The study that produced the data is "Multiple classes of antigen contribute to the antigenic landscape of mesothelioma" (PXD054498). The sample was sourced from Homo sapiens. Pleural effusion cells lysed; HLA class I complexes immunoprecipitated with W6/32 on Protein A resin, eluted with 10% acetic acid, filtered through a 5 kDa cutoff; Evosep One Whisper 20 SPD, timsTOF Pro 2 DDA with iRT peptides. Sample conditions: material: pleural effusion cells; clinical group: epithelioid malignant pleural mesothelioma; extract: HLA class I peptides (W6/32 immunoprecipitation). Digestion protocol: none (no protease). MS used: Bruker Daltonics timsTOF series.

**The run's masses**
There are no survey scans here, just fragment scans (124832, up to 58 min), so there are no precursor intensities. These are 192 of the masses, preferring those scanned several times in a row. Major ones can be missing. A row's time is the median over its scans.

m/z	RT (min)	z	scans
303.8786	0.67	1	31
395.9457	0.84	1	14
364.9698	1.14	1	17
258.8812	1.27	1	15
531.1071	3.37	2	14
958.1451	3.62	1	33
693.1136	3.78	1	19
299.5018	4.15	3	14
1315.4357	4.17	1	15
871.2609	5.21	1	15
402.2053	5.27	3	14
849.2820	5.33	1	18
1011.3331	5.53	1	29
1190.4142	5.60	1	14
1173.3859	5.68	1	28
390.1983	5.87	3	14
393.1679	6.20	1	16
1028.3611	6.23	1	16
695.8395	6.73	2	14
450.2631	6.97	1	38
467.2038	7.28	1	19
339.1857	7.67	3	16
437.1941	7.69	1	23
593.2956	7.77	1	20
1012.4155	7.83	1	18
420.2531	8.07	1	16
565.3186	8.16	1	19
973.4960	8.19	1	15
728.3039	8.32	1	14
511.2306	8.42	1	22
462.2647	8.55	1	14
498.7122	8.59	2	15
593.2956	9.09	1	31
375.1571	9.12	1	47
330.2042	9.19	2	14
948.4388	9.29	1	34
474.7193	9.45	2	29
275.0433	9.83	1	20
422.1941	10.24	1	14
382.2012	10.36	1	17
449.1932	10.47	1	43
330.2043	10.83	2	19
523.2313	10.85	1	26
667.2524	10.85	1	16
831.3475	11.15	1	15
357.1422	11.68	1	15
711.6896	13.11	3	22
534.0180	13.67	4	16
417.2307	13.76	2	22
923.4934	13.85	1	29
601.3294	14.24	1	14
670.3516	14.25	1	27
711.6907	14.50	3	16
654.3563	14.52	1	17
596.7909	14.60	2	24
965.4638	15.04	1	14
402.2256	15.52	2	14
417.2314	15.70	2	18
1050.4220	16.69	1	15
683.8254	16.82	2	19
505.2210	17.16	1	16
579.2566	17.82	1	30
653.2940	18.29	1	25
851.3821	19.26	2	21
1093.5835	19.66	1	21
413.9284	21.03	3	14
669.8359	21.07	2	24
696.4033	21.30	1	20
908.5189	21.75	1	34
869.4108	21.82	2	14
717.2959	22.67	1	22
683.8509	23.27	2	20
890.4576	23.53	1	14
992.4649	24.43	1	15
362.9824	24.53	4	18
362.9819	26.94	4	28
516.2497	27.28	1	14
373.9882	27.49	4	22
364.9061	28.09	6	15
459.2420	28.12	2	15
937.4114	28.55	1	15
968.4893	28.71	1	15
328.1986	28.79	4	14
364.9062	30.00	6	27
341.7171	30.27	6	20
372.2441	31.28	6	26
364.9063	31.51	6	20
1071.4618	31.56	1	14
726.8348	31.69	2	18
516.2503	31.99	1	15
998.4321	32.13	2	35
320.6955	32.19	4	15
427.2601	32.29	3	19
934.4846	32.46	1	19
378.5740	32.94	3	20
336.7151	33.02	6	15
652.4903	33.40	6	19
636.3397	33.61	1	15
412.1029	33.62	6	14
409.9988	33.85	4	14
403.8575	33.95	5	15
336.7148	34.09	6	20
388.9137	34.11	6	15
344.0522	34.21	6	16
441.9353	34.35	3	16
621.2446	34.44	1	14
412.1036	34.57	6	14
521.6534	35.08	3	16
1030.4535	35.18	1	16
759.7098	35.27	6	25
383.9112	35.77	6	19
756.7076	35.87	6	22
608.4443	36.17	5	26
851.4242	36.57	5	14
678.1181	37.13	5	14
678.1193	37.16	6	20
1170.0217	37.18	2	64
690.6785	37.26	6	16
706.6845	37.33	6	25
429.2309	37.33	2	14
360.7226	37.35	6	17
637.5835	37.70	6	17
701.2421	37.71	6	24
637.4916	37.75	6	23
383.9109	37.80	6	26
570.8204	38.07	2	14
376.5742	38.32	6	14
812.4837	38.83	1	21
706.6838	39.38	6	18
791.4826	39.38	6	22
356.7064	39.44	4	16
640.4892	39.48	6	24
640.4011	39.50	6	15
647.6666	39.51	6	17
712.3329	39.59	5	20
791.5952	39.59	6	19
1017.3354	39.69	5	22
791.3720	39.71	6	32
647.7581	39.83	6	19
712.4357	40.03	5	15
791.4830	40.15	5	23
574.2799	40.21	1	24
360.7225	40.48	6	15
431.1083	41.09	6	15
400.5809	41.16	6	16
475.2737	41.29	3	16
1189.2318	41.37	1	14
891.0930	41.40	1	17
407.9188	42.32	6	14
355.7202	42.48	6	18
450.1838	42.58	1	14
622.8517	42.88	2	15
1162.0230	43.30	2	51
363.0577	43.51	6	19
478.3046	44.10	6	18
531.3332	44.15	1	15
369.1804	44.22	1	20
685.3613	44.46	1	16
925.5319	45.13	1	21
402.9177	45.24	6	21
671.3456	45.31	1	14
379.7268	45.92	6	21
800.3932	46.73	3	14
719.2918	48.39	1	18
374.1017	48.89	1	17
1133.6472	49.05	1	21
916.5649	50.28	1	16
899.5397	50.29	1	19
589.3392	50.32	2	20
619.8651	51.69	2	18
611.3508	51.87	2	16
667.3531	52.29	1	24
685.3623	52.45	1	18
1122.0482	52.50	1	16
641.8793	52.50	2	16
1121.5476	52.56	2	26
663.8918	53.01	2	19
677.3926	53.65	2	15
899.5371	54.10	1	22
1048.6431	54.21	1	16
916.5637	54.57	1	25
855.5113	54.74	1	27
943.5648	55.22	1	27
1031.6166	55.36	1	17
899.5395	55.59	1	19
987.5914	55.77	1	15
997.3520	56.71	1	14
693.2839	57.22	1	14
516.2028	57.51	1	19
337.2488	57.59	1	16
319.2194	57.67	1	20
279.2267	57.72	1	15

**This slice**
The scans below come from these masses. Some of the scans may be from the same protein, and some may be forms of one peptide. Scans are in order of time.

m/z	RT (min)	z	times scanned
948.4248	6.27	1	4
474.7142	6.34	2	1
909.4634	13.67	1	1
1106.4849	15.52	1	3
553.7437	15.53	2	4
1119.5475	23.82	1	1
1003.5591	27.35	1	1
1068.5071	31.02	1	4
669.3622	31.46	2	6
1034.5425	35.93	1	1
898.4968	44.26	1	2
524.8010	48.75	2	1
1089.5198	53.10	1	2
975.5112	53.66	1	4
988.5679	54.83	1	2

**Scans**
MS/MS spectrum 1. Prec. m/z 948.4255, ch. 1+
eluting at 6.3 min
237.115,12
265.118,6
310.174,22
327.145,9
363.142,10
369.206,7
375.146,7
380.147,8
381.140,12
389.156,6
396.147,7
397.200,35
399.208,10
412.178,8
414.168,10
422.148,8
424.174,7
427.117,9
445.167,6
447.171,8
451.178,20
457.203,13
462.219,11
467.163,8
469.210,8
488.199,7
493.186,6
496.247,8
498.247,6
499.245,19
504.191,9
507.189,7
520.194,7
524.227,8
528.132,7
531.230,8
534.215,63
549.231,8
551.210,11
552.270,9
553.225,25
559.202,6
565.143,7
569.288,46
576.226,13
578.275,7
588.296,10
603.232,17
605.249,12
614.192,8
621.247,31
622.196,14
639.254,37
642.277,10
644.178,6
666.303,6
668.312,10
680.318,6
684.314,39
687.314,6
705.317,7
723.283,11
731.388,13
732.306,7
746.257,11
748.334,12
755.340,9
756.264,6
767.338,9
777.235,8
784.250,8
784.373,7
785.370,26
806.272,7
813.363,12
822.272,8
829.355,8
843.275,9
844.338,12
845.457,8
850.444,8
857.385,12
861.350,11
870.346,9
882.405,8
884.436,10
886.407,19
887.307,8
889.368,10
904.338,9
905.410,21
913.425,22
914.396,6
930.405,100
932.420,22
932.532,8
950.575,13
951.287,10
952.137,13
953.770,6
Marked peaks:
310.17  y2
397.20  y3
498.25  y4
569.29  y5
684.31  y6
785.37  y7
265.12  b2
380.15  b3
451.18  b4
639.25  b6
767.34  b7
552.27  y5-NH3
666.30  y6-H2O
534.22  b5-H2O
621.25  b6-H2O
237.12  a2
930.41  precursor-H2O
375.15  DATS internal
Suggested sequence: YTDATSKY
Estimated probability: 0.99
Could also be: none close
From: DnaJ homolog subfamily C member 3 (DNAJC3, Q13217)

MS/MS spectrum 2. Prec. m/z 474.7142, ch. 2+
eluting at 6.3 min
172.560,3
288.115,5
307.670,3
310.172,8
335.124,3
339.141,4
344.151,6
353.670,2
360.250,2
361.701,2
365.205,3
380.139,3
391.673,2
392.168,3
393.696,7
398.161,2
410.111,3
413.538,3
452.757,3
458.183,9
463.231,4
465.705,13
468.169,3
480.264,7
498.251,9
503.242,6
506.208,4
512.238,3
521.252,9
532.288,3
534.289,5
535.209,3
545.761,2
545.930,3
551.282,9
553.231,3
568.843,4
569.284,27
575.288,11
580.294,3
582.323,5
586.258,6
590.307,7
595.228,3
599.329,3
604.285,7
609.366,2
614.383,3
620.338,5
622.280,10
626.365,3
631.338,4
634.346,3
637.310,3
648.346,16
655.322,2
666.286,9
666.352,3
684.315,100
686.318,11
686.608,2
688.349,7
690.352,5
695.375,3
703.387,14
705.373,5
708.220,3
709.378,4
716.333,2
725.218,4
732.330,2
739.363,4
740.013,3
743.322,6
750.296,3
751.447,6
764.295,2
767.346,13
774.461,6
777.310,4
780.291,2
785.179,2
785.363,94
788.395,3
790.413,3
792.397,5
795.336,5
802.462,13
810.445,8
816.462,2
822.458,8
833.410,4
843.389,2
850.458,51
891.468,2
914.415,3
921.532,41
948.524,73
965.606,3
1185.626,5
The same neutral mass as scan 1, in a different charge state and at about the same time. Recurring here: that scan's b3, b7, y2, y4, y5, y6 and y7.
Marked peaks:
310.17  y2
498.25  y4
569.28  y5
684.32  y6
785.36  y7
380.14  b3
767.35  b7
551.28  y5-H2O
739.36  a7
465.71  precursor-H2O^2
288.12  TDA internal
Suggested sequence: YTDATSKY
Estimated probability: 0.99
Could also be: none close
From: DnaJ homolog subfamily C member 3 (DNAJC3, Q13217)

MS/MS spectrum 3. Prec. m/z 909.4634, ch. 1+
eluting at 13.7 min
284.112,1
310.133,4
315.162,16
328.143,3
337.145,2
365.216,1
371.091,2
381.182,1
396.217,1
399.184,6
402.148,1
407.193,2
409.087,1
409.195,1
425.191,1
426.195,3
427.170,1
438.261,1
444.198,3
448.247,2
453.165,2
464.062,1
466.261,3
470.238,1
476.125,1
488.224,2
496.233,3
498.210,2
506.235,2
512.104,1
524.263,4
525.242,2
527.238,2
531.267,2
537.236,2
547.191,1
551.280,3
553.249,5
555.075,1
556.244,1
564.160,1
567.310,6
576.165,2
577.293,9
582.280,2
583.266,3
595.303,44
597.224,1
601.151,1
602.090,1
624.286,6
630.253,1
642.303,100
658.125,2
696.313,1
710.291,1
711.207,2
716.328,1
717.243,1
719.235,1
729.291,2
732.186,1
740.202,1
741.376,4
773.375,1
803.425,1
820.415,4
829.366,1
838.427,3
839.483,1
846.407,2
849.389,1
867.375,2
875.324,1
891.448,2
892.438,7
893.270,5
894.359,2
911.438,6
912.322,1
Marked peaks:
315.16  y3
444.20  y4
642.30  y6
741.38  y7
838.43  y8
365.22  b4
466.26  b5
595.30  b6
820.42  b8
426.20  y4-H2O
427.17  y4-NH3
527.24  y5-H2O
624.29  y6-H2O
448.25  b5-H2O
577.29  b6-H2O
438.26  a5
567.31  a6
891.45  precursor-H2O
892.44  precursor-NH3
310.13  PTE-H2O internal
328.14  PTE internal
524.26  PVPTE internal
553.25  PTEPQ internal
Suggested sequence: APVPTEPQA
Estimated probability: 0.99
Could also be: none close
From: AP-1 complex subunit gamma-like 2 (AP1G2, O75843)

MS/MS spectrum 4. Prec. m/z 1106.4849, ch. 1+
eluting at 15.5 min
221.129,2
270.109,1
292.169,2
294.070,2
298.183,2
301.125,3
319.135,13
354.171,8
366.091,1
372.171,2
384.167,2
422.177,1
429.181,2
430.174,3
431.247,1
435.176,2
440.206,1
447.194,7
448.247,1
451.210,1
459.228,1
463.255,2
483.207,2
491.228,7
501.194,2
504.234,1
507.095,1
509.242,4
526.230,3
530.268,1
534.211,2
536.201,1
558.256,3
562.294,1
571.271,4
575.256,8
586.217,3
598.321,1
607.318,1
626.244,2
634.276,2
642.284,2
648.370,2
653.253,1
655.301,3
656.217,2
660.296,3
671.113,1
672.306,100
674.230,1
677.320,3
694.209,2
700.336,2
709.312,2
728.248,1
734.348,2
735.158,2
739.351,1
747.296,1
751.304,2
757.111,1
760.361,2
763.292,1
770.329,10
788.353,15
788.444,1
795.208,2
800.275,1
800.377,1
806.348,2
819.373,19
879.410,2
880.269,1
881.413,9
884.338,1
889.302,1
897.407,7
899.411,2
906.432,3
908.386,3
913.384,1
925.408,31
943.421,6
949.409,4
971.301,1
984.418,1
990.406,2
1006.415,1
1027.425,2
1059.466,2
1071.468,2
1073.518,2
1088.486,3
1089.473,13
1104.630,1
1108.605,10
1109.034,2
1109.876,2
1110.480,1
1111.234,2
Marked peaks:
319.14  y2
447.19  y3
575.26  y5
672.31  y6
819.37  y7
660.30  b7
788.35  b8
925.41  b9
301.13  y2-H2O
429.18  y3-H2O
642.28  b7-H2O
770.33  b8-H2O
908.39  b9-NH3
760.36  a8
897.41  a9
1088.49  precursor-H2O
1089.47  precursor-NH3
354.17  PGAQ internal
491.23  PGAQH internal
Suggested sequence: ASEFPGAQHY
Estimated probability: 0.99
Could also be: none close
From: ADP-dependent glucokinase (ADPGK, Q9BRR6)

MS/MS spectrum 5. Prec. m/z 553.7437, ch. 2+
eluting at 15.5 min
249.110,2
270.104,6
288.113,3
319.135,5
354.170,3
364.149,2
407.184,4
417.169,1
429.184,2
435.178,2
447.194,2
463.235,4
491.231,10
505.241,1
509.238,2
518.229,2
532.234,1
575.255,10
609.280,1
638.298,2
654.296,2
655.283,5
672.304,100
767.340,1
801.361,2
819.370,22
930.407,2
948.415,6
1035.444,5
Same neutral mass as scan 4, in a different charge state and at about the same time. The peaks in common include scan 4's y2, y3, y5, y6 and y7.
Marked peaks:
319.14  y2
447.19  y3
518.23  y4
575.26  y5
672.30  y6
819.37  y7
948.42  y8
1035.44  y9
288.11  b3
435.18  b4
532.23  b5
429.18  y3-H2O
655.28  y6-NH3
930.41  y8-H2O
270.10  b3-H2O
417.17  b4-H2O
407.18  a4
354.17  PGAQ internal
364.15  SEF internal
491.23  PGAQH internal
Suggested sequence: ASEFPGAQHY
Estimated probability: 0.99
Could also be: none close
From: ADP-dependent glucokinase (ADPGK, Q9BRR6)

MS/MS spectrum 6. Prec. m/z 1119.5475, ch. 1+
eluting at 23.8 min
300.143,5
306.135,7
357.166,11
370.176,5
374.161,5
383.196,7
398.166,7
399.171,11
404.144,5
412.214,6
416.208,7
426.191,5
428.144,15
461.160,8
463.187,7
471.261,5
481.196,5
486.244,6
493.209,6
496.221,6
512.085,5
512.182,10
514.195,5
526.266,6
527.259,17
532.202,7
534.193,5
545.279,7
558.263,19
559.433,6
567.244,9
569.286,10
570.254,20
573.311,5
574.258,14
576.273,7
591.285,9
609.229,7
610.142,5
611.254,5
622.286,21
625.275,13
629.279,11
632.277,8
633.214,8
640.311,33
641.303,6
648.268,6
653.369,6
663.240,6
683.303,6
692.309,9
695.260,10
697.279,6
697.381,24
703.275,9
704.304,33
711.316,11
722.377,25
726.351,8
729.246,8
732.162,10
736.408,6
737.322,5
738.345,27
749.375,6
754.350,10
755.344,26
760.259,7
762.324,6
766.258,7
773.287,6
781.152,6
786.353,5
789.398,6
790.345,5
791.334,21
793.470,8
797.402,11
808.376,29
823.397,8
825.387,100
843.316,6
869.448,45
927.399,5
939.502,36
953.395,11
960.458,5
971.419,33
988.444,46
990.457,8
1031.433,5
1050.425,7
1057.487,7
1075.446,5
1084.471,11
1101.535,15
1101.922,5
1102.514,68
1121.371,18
Marked peaks:
722.38  y6
869.45  y7
398.17  b3
526.27  b4
640.31  b5
754.35  b6
825.39  b7
988.44  b8
622.29  b5-H2O
737.32  b6-NH3
808.38  b7-NH3
971.42  b8-NH3
370.18  a3
726.35  a6
797.40  a7
960.46  a8
1101.54  precursor-H2O
1102.51  precursor-NH3
463.19  NNAY internal
Suggested sequence: SYFKNNAYL
Estimated probability: 0.99
Could also be: none close
From: Aspartate--tRNA ligase, cytoplasmic (DARS1, P14868)

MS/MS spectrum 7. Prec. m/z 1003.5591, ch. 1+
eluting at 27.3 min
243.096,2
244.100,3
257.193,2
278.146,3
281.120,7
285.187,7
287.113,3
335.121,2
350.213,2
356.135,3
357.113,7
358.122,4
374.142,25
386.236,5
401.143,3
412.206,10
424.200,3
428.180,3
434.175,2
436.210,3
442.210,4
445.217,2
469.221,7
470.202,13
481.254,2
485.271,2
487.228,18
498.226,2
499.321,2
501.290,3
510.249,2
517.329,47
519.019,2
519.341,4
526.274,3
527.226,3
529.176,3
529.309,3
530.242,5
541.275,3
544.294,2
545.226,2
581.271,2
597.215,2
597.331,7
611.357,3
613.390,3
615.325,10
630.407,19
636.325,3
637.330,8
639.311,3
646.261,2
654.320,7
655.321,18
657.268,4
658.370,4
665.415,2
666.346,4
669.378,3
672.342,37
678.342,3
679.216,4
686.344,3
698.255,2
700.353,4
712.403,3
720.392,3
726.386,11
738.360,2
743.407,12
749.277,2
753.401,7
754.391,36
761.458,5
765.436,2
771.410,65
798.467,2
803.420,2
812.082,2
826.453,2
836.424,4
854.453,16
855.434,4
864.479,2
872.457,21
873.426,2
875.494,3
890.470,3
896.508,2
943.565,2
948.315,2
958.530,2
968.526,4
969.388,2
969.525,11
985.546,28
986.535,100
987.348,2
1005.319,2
Marked peaks:
517.33  y5
630.41  y6
761.46  y7
875.49  y8
374.14  b3
487.23  b4
615.33  b5
672.34  b6
771.41  b7
872.46  b8
499.32  y5-H2O
613.39  y6-NH3
469.22  b4-H2O
470.20  b4-NH3
655.32  b6-NH3
753.40  b7-H2O
754.39  b7-NH3
854.45  b8-H2O
855.43  b8-NH3
743.41  a7
985.55  precursor-H2O
285.19  KGV internal
386.24  KGVT internal
Suggested sequence: QNMIKGVTL
Estimated probability: 0.99
Could also be: none close
From: Large ribosomal subunit protein uL6 (RPL9, P32969)

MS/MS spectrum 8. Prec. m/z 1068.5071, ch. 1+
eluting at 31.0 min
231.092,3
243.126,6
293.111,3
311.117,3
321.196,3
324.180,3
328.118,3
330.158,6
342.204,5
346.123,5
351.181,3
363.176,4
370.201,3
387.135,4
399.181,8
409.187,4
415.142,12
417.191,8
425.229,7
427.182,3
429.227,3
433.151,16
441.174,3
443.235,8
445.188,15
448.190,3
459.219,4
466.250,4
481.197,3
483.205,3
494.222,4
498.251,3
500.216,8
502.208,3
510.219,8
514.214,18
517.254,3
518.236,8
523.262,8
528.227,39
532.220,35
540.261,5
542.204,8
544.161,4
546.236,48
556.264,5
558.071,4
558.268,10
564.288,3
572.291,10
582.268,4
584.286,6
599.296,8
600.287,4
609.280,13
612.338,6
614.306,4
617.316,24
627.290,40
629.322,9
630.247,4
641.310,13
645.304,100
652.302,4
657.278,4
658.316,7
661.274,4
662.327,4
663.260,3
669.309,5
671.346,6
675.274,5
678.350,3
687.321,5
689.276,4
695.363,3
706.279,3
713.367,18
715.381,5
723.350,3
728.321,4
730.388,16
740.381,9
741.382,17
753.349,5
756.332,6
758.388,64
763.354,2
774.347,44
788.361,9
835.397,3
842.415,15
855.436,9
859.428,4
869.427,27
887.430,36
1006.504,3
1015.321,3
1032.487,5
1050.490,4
Marked peaks:
311.12  y2
523.26  y4
652.30  y5
753.35  y6
417.19  b4
546.24  b5
645.30  b6
758.39  b7
887.43  b8
293.11  y2-H2O
399.18  b4-H2O
528.23  b5-H2O
627.29  b6-H2O
740.38  b7-H2O
869.43  b8-H2O
518.24  a5
730.39  a7
859.43  a8
1050.49  precursor-H2O
231.09  TE internal
243.13  LE internal
330.16  TEV internal
346.12  DTE internal
433.15  SDTE internal
445.19  DTEV internal
Suggested sequence: LSDTEVLEY
Estimated probability: 0.99
Could also be: none close
From: Inositol polyphosphate multikinase (IPMK, Q8NFU5)

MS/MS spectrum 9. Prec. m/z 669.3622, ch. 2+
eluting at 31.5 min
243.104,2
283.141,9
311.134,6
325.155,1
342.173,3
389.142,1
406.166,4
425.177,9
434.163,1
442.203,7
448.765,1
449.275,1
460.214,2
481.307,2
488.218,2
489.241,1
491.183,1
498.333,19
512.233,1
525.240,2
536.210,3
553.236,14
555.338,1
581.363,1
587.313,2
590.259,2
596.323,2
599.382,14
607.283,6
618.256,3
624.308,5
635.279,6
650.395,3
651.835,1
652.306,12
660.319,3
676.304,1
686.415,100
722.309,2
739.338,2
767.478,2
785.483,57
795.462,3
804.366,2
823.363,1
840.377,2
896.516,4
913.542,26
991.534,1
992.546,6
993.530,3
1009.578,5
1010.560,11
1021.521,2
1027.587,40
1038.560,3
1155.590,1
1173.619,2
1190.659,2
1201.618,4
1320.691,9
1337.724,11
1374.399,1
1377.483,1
Marked peaks:
498.33  y4
599.38  y5
686.42  y6
785.48  y7
913.54  y8
1027.59  y9
1190.66  y10
311.13  b2
425.18  b3
553.24  b4
652.31  b5
739.34  b6
840.38  b7
481.31  y4-NH3
581.36  y5-H2O
767.48  y7-H2O
896.52  y8-NH3
448.77  y8-NH3^2
1009.58  y9-H2O
1010.56  y9-NH3
1173.62  y10-NH3
587.31  y10-NH3^2
536.21  b4-NH3
635.28  b5-NH3
722.31  b6-NH3
823.36  b7-NH3
283.14  a2
525.24  a4
624.31  a5
1337.72  precursor
243.10  NQ internal
342.17  NQV internal
406.17  YNQ internal
Suggested sequence: FYNQVSTPLLR
Estimated probability: 0.99
Could also be: none close
From: Inter-alpha-trypsin inhibitor heavy chain H2 (ITIH2, P19823)

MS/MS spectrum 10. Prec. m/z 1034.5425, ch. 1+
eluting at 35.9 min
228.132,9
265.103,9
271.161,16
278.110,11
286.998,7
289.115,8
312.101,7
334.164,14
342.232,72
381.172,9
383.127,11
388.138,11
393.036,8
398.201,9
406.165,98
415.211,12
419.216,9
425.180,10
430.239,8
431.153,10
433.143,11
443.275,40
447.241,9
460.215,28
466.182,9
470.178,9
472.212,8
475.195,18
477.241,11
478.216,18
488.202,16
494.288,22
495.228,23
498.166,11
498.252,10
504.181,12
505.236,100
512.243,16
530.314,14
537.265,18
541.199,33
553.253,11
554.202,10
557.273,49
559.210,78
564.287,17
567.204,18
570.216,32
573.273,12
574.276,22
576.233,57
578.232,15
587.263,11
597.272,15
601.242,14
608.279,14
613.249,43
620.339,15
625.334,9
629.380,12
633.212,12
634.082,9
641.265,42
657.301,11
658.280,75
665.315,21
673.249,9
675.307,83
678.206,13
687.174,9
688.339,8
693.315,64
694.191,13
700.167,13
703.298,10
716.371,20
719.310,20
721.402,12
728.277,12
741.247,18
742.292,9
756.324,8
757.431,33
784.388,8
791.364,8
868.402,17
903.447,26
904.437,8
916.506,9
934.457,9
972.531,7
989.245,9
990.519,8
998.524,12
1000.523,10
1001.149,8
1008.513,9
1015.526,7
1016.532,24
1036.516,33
Marked peaks:
342.23  y3
443.28  y4
530.31  y5
629.38  y6
757.43  y7
278.11  b2
406.17  b3
505.24  b4
693.32  b6
903.45  b8
488.20  b4-NH3
675.31  b6-H2O
477.24  a4
665.32  a6
1016.53  precursor-H2O
904.44  b8+i
Suggested sequence: YNQVSTPLL
Estimated probability: 0.99
Could also be: none close
From: Inter-alpha-trypsin inhibitor heavy chain H2 (ITIH2, P19823)

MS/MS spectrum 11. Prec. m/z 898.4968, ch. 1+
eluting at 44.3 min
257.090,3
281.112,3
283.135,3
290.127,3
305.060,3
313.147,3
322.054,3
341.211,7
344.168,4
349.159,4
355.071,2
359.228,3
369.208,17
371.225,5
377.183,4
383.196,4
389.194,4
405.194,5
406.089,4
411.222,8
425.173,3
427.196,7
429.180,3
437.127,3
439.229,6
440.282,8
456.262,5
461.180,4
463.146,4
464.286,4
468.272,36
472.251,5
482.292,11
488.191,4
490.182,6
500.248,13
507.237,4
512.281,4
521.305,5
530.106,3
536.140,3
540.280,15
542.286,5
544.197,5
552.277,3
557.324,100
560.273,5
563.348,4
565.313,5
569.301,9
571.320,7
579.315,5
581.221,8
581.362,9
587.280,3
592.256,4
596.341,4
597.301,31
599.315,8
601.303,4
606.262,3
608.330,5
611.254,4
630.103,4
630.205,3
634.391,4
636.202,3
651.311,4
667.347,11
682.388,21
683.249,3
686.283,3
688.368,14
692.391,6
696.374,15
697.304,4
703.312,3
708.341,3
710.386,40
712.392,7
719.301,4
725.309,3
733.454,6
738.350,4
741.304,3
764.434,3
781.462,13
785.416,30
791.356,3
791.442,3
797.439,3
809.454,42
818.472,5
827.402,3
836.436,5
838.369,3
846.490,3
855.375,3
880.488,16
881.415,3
Marked peaks:
359.23  y4
557.32  y6
688.37  y7
785.42  y8
439.23  b4
540.28  b5
597.30  b6
710.39  b7
809.45  b8
341.21  y4-H2O
791.44  b8-H2O
512.28  a5
569.30  a6
682.39  a7
781.46  a8
880.49  precursor-H2O
369.21  PTGL internal
371.23  TGLV internal
427.20  PMPT internal
468.27  PTGLV internal
Suggested sequence: LPMPTGLVA
Estimated probability: 0.98
Could also be: none close
From: Transcription factor Gibbin (AHDC1, Q5TGY3)

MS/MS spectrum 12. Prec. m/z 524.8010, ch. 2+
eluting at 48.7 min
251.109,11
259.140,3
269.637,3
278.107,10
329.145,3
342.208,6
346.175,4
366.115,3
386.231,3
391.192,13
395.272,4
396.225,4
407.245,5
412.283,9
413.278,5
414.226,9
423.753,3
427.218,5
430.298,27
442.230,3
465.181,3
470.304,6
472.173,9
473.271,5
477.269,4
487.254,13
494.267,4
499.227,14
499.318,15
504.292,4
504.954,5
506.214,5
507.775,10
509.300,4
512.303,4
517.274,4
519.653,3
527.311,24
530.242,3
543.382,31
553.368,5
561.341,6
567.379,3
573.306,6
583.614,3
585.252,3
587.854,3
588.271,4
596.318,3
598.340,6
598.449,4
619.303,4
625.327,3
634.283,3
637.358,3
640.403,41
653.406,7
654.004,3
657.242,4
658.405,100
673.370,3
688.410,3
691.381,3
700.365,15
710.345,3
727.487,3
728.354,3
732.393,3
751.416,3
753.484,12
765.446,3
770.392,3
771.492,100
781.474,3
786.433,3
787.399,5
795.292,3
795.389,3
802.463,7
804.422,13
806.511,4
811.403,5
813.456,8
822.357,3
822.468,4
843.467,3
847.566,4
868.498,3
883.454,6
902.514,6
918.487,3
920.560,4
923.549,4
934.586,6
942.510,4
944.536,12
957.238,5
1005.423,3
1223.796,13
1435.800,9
Marked peaks:
430.30  y4
543.38  y5
658.41  y6
771.49  y7
278.11  b2
391.19  b3
506.21  b4
619.30  b5
804.42  b7
412.28  y4-H2O
413.28  y4-NH3
640.40  y6-H2O
753.48  y7-H2O
787.40  b7-NH3
414.23  DIKG internal
Suggested sequence: NYLDIKGLL
Estimated probability: 0.99
Could also be: none close
From: S-phase kinase-associated protein 1 (SKP1, P63208)

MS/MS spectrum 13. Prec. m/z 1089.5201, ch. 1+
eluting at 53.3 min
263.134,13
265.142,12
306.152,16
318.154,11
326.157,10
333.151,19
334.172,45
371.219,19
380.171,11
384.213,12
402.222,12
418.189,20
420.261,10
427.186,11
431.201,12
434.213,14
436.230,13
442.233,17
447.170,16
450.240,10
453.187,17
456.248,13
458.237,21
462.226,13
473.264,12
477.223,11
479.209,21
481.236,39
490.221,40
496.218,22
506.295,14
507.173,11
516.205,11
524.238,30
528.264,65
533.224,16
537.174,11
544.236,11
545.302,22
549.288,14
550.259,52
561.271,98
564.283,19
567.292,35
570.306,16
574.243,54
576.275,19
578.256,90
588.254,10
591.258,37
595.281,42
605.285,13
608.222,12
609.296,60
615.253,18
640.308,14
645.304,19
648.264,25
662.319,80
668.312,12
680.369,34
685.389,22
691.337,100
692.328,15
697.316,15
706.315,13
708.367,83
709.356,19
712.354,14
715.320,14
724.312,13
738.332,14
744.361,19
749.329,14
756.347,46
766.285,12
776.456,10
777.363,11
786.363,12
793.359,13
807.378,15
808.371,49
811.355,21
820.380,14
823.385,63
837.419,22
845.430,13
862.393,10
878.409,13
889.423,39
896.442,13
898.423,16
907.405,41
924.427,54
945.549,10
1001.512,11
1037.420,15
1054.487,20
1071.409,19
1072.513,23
Marked peaks:
609.30  y5
756.35  y6
263.13  b2
334.17  b3
481.24  b4
595.28  b5
708.37  b6
823.39  b7
924.43  b8
477.22  y4-H2O
591.26  y5-H2O
738.33  y6-H2O
578.26  b5-NH3
691.34  b6-NH3
907.41  b8-NH3
567.29  a5
680.37  a6
896.44  a8
1072.51  precursor-NH3
333.15  AFN internal
490.22  FNLD internal
496.22  YAFN internal
Suggested sequence: VYAFNLDTF
Estimated probability: 0.99
Could also be: none close
From: Kelch domain-containing protein 4 (KLHDC4, Q8TBB5)

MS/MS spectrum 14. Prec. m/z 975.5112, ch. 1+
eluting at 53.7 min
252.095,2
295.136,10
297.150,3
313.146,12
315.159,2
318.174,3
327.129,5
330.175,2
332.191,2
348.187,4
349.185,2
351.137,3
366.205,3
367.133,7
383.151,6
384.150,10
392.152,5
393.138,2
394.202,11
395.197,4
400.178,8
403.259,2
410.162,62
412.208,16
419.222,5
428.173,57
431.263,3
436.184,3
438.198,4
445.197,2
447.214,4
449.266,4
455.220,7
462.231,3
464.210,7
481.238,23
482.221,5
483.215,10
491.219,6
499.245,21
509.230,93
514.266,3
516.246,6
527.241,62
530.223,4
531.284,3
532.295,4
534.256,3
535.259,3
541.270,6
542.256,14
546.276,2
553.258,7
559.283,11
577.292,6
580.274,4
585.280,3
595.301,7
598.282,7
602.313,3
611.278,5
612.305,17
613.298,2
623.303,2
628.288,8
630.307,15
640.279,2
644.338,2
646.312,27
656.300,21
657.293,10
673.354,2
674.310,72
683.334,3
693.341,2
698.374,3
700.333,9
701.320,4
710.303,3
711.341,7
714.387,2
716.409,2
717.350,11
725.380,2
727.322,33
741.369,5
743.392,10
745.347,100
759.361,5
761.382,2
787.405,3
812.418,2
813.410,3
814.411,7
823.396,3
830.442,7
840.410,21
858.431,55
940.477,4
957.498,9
Marked peaks:
449.27  y4
327.13  b3
428.17  b4
527.24  b5
674.31  b6
745.35  b7
858.43  b8
431.26  y4-H2O
410.16  b4-H2O
509.23  b5-H2O
656.30  b6-H2O
657.29  b6-NH3
840.41  b8-H2O
400.18  a4
499.25  a5
646.31  a6
717.35  a7
830.44  a8
957.50  precursor-H2O
295.14  PNT-H2O internal
297.15  NTV-H2O internal
313.15  PNT internal
315.16  NTV internal
318.17  VFA internal
330.18  TVF-H2O internal
332.19  FAL internal
348.19  TVF internal
419.22  TVFA internal
462.23  NTVF internal
559.28  PNTVF internal
Suggested sequence: DPNTVFALV
Estimated probability: 0.99
Could also be: none close
From: Alpha-1-antiproteinase (SERPINA1, P34955, Bos taurus), a common contaminant

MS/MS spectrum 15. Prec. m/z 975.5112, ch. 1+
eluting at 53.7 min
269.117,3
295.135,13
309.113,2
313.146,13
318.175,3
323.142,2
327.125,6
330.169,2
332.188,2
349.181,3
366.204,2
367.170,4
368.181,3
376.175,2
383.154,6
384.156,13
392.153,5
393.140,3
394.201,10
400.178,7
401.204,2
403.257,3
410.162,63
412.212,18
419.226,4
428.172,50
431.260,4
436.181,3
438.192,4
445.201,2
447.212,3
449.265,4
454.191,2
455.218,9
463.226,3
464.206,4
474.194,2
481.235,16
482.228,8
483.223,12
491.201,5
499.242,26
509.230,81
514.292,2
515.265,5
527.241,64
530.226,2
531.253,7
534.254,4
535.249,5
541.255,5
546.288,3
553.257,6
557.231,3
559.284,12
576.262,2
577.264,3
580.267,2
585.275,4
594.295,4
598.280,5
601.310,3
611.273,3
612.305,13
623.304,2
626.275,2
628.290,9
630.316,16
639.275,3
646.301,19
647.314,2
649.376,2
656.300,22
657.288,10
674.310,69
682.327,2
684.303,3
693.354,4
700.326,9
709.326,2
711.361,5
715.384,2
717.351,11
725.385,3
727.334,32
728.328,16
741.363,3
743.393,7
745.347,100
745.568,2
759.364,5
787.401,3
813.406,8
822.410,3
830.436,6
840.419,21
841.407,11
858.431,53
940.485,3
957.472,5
The same precursor as scan 14 and at about the same time. Recurring here: that scan's b3, b4, b5, b6, b7, b8 and y4.
Marked peaks:
449.27  y4
649.38  y6
327.13  b3
428.17  b4
527.24  b5
674.31  b6
745.35  b7
858.43  b8
431.26  y4-H2O
410.16  b4-H2O
509.23  b5-H2O
656.30  b6-H2O
657.29  b6-NH3
727.33  b7-H2O
728.33  b7-NH3
840.42  b8-H2O
841.41  b8-NH3
400.18  a4
499.24  a5
717.35  a7
830.44  a8
957.47  precursor-H2O
295.14  PNT-H2O internal
313.15  PNT internal
318.18  VFA internal
332.19  FAL internal
412.21  PNTV internal
419.23  TVFA internal
559.28  PNTVF internal
630.32  PNTVFA internal
Suggested sequence: DPNTVFALV
Estimated probability: 0.99
Could also be: none close
From: Alpha-1-antiproteinase (SERPINA1, P34955, Bos taurus), a common contaminant

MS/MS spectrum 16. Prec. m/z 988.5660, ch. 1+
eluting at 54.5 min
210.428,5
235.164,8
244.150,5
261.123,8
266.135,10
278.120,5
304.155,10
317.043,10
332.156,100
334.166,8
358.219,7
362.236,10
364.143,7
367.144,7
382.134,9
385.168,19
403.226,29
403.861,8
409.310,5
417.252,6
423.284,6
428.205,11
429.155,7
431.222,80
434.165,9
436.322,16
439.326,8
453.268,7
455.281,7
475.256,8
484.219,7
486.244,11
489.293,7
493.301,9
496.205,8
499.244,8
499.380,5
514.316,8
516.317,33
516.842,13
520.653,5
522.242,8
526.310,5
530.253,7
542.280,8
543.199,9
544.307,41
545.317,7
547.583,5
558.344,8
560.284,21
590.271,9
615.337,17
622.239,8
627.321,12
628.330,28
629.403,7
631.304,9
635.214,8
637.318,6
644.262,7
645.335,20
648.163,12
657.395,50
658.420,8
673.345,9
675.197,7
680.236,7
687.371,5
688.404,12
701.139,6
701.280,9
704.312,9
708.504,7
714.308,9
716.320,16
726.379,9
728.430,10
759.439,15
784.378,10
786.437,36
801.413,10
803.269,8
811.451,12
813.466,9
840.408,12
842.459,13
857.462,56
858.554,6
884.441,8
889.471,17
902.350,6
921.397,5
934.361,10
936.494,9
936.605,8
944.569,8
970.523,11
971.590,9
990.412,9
Marked peaks:
558.34  y5
728.43  y7
261.12  b2
332.16  b3
431.22  b4
544.31  b5
657.40  b6
786.44  b7
857.46  b8
526.31  b5-H2O
304.16  a3
403.23  a4
516.32  a5
629.40  a6
970.52  precursor-H2O
455.28  VLLE internal
545.32  b5+i
Suggested sequence: PYAVLLEAL
Estimated probability: 0.99
Could also be: none close
From: COP9 signalosome complex subunit 7a (COPS7A, Q9UBW8)

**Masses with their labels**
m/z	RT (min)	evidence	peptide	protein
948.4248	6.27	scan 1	YTDATSKY	DNAJC3
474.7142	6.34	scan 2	YTDATSKY	DNAJC3
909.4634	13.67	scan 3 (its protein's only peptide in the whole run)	APVPTEPQA	AP1G2 (rests on one peptide)
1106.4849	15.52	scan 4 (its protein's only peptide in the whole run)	ASEFPGAQHY	ADPGK (rests on one peptide)
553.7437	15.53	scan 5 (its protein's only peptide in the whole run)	ASEFPGAQHY	ADPGK (rests on one peptide)
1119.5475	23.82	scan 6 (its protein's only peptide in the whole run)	SYFKNNAYL	DARS1 (rests on one peptide)
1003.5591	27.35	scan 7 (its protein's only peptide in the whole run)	QNMIKGVTL	RPL9 (rests on one peptide)
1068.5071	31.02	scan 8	LSDTEVLEY	IPMK
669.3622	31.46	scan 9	FYNQVSTPLLR	ITIH2
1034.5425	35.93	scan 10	YNQVSTPLL	ITIH2
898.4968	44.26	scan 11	LPMPTGLVA	AHDC1
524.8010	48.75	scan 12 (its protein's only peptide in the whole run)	NYLDIKGLL	SKP1 (rests on one peptide)
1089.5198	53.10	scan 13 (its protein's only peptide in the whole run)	VYAFNLDTF	KLHDC4 (rests on one peptide)
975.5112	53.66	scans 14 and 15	DPNTVFALV	SERPINA1 of Bos taurus, a contaminant
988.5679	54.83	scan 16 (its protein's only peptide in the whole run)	PYAVLLEAL	COPS7A (rests on one peptide)

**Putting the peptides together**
- Scans 9 and 10: 2 peptides of Inter-alpha-trypsin inhibitor heavy chain H2 (ITIH2, P19823). These scans cover residues 489-499 of its 946 residues.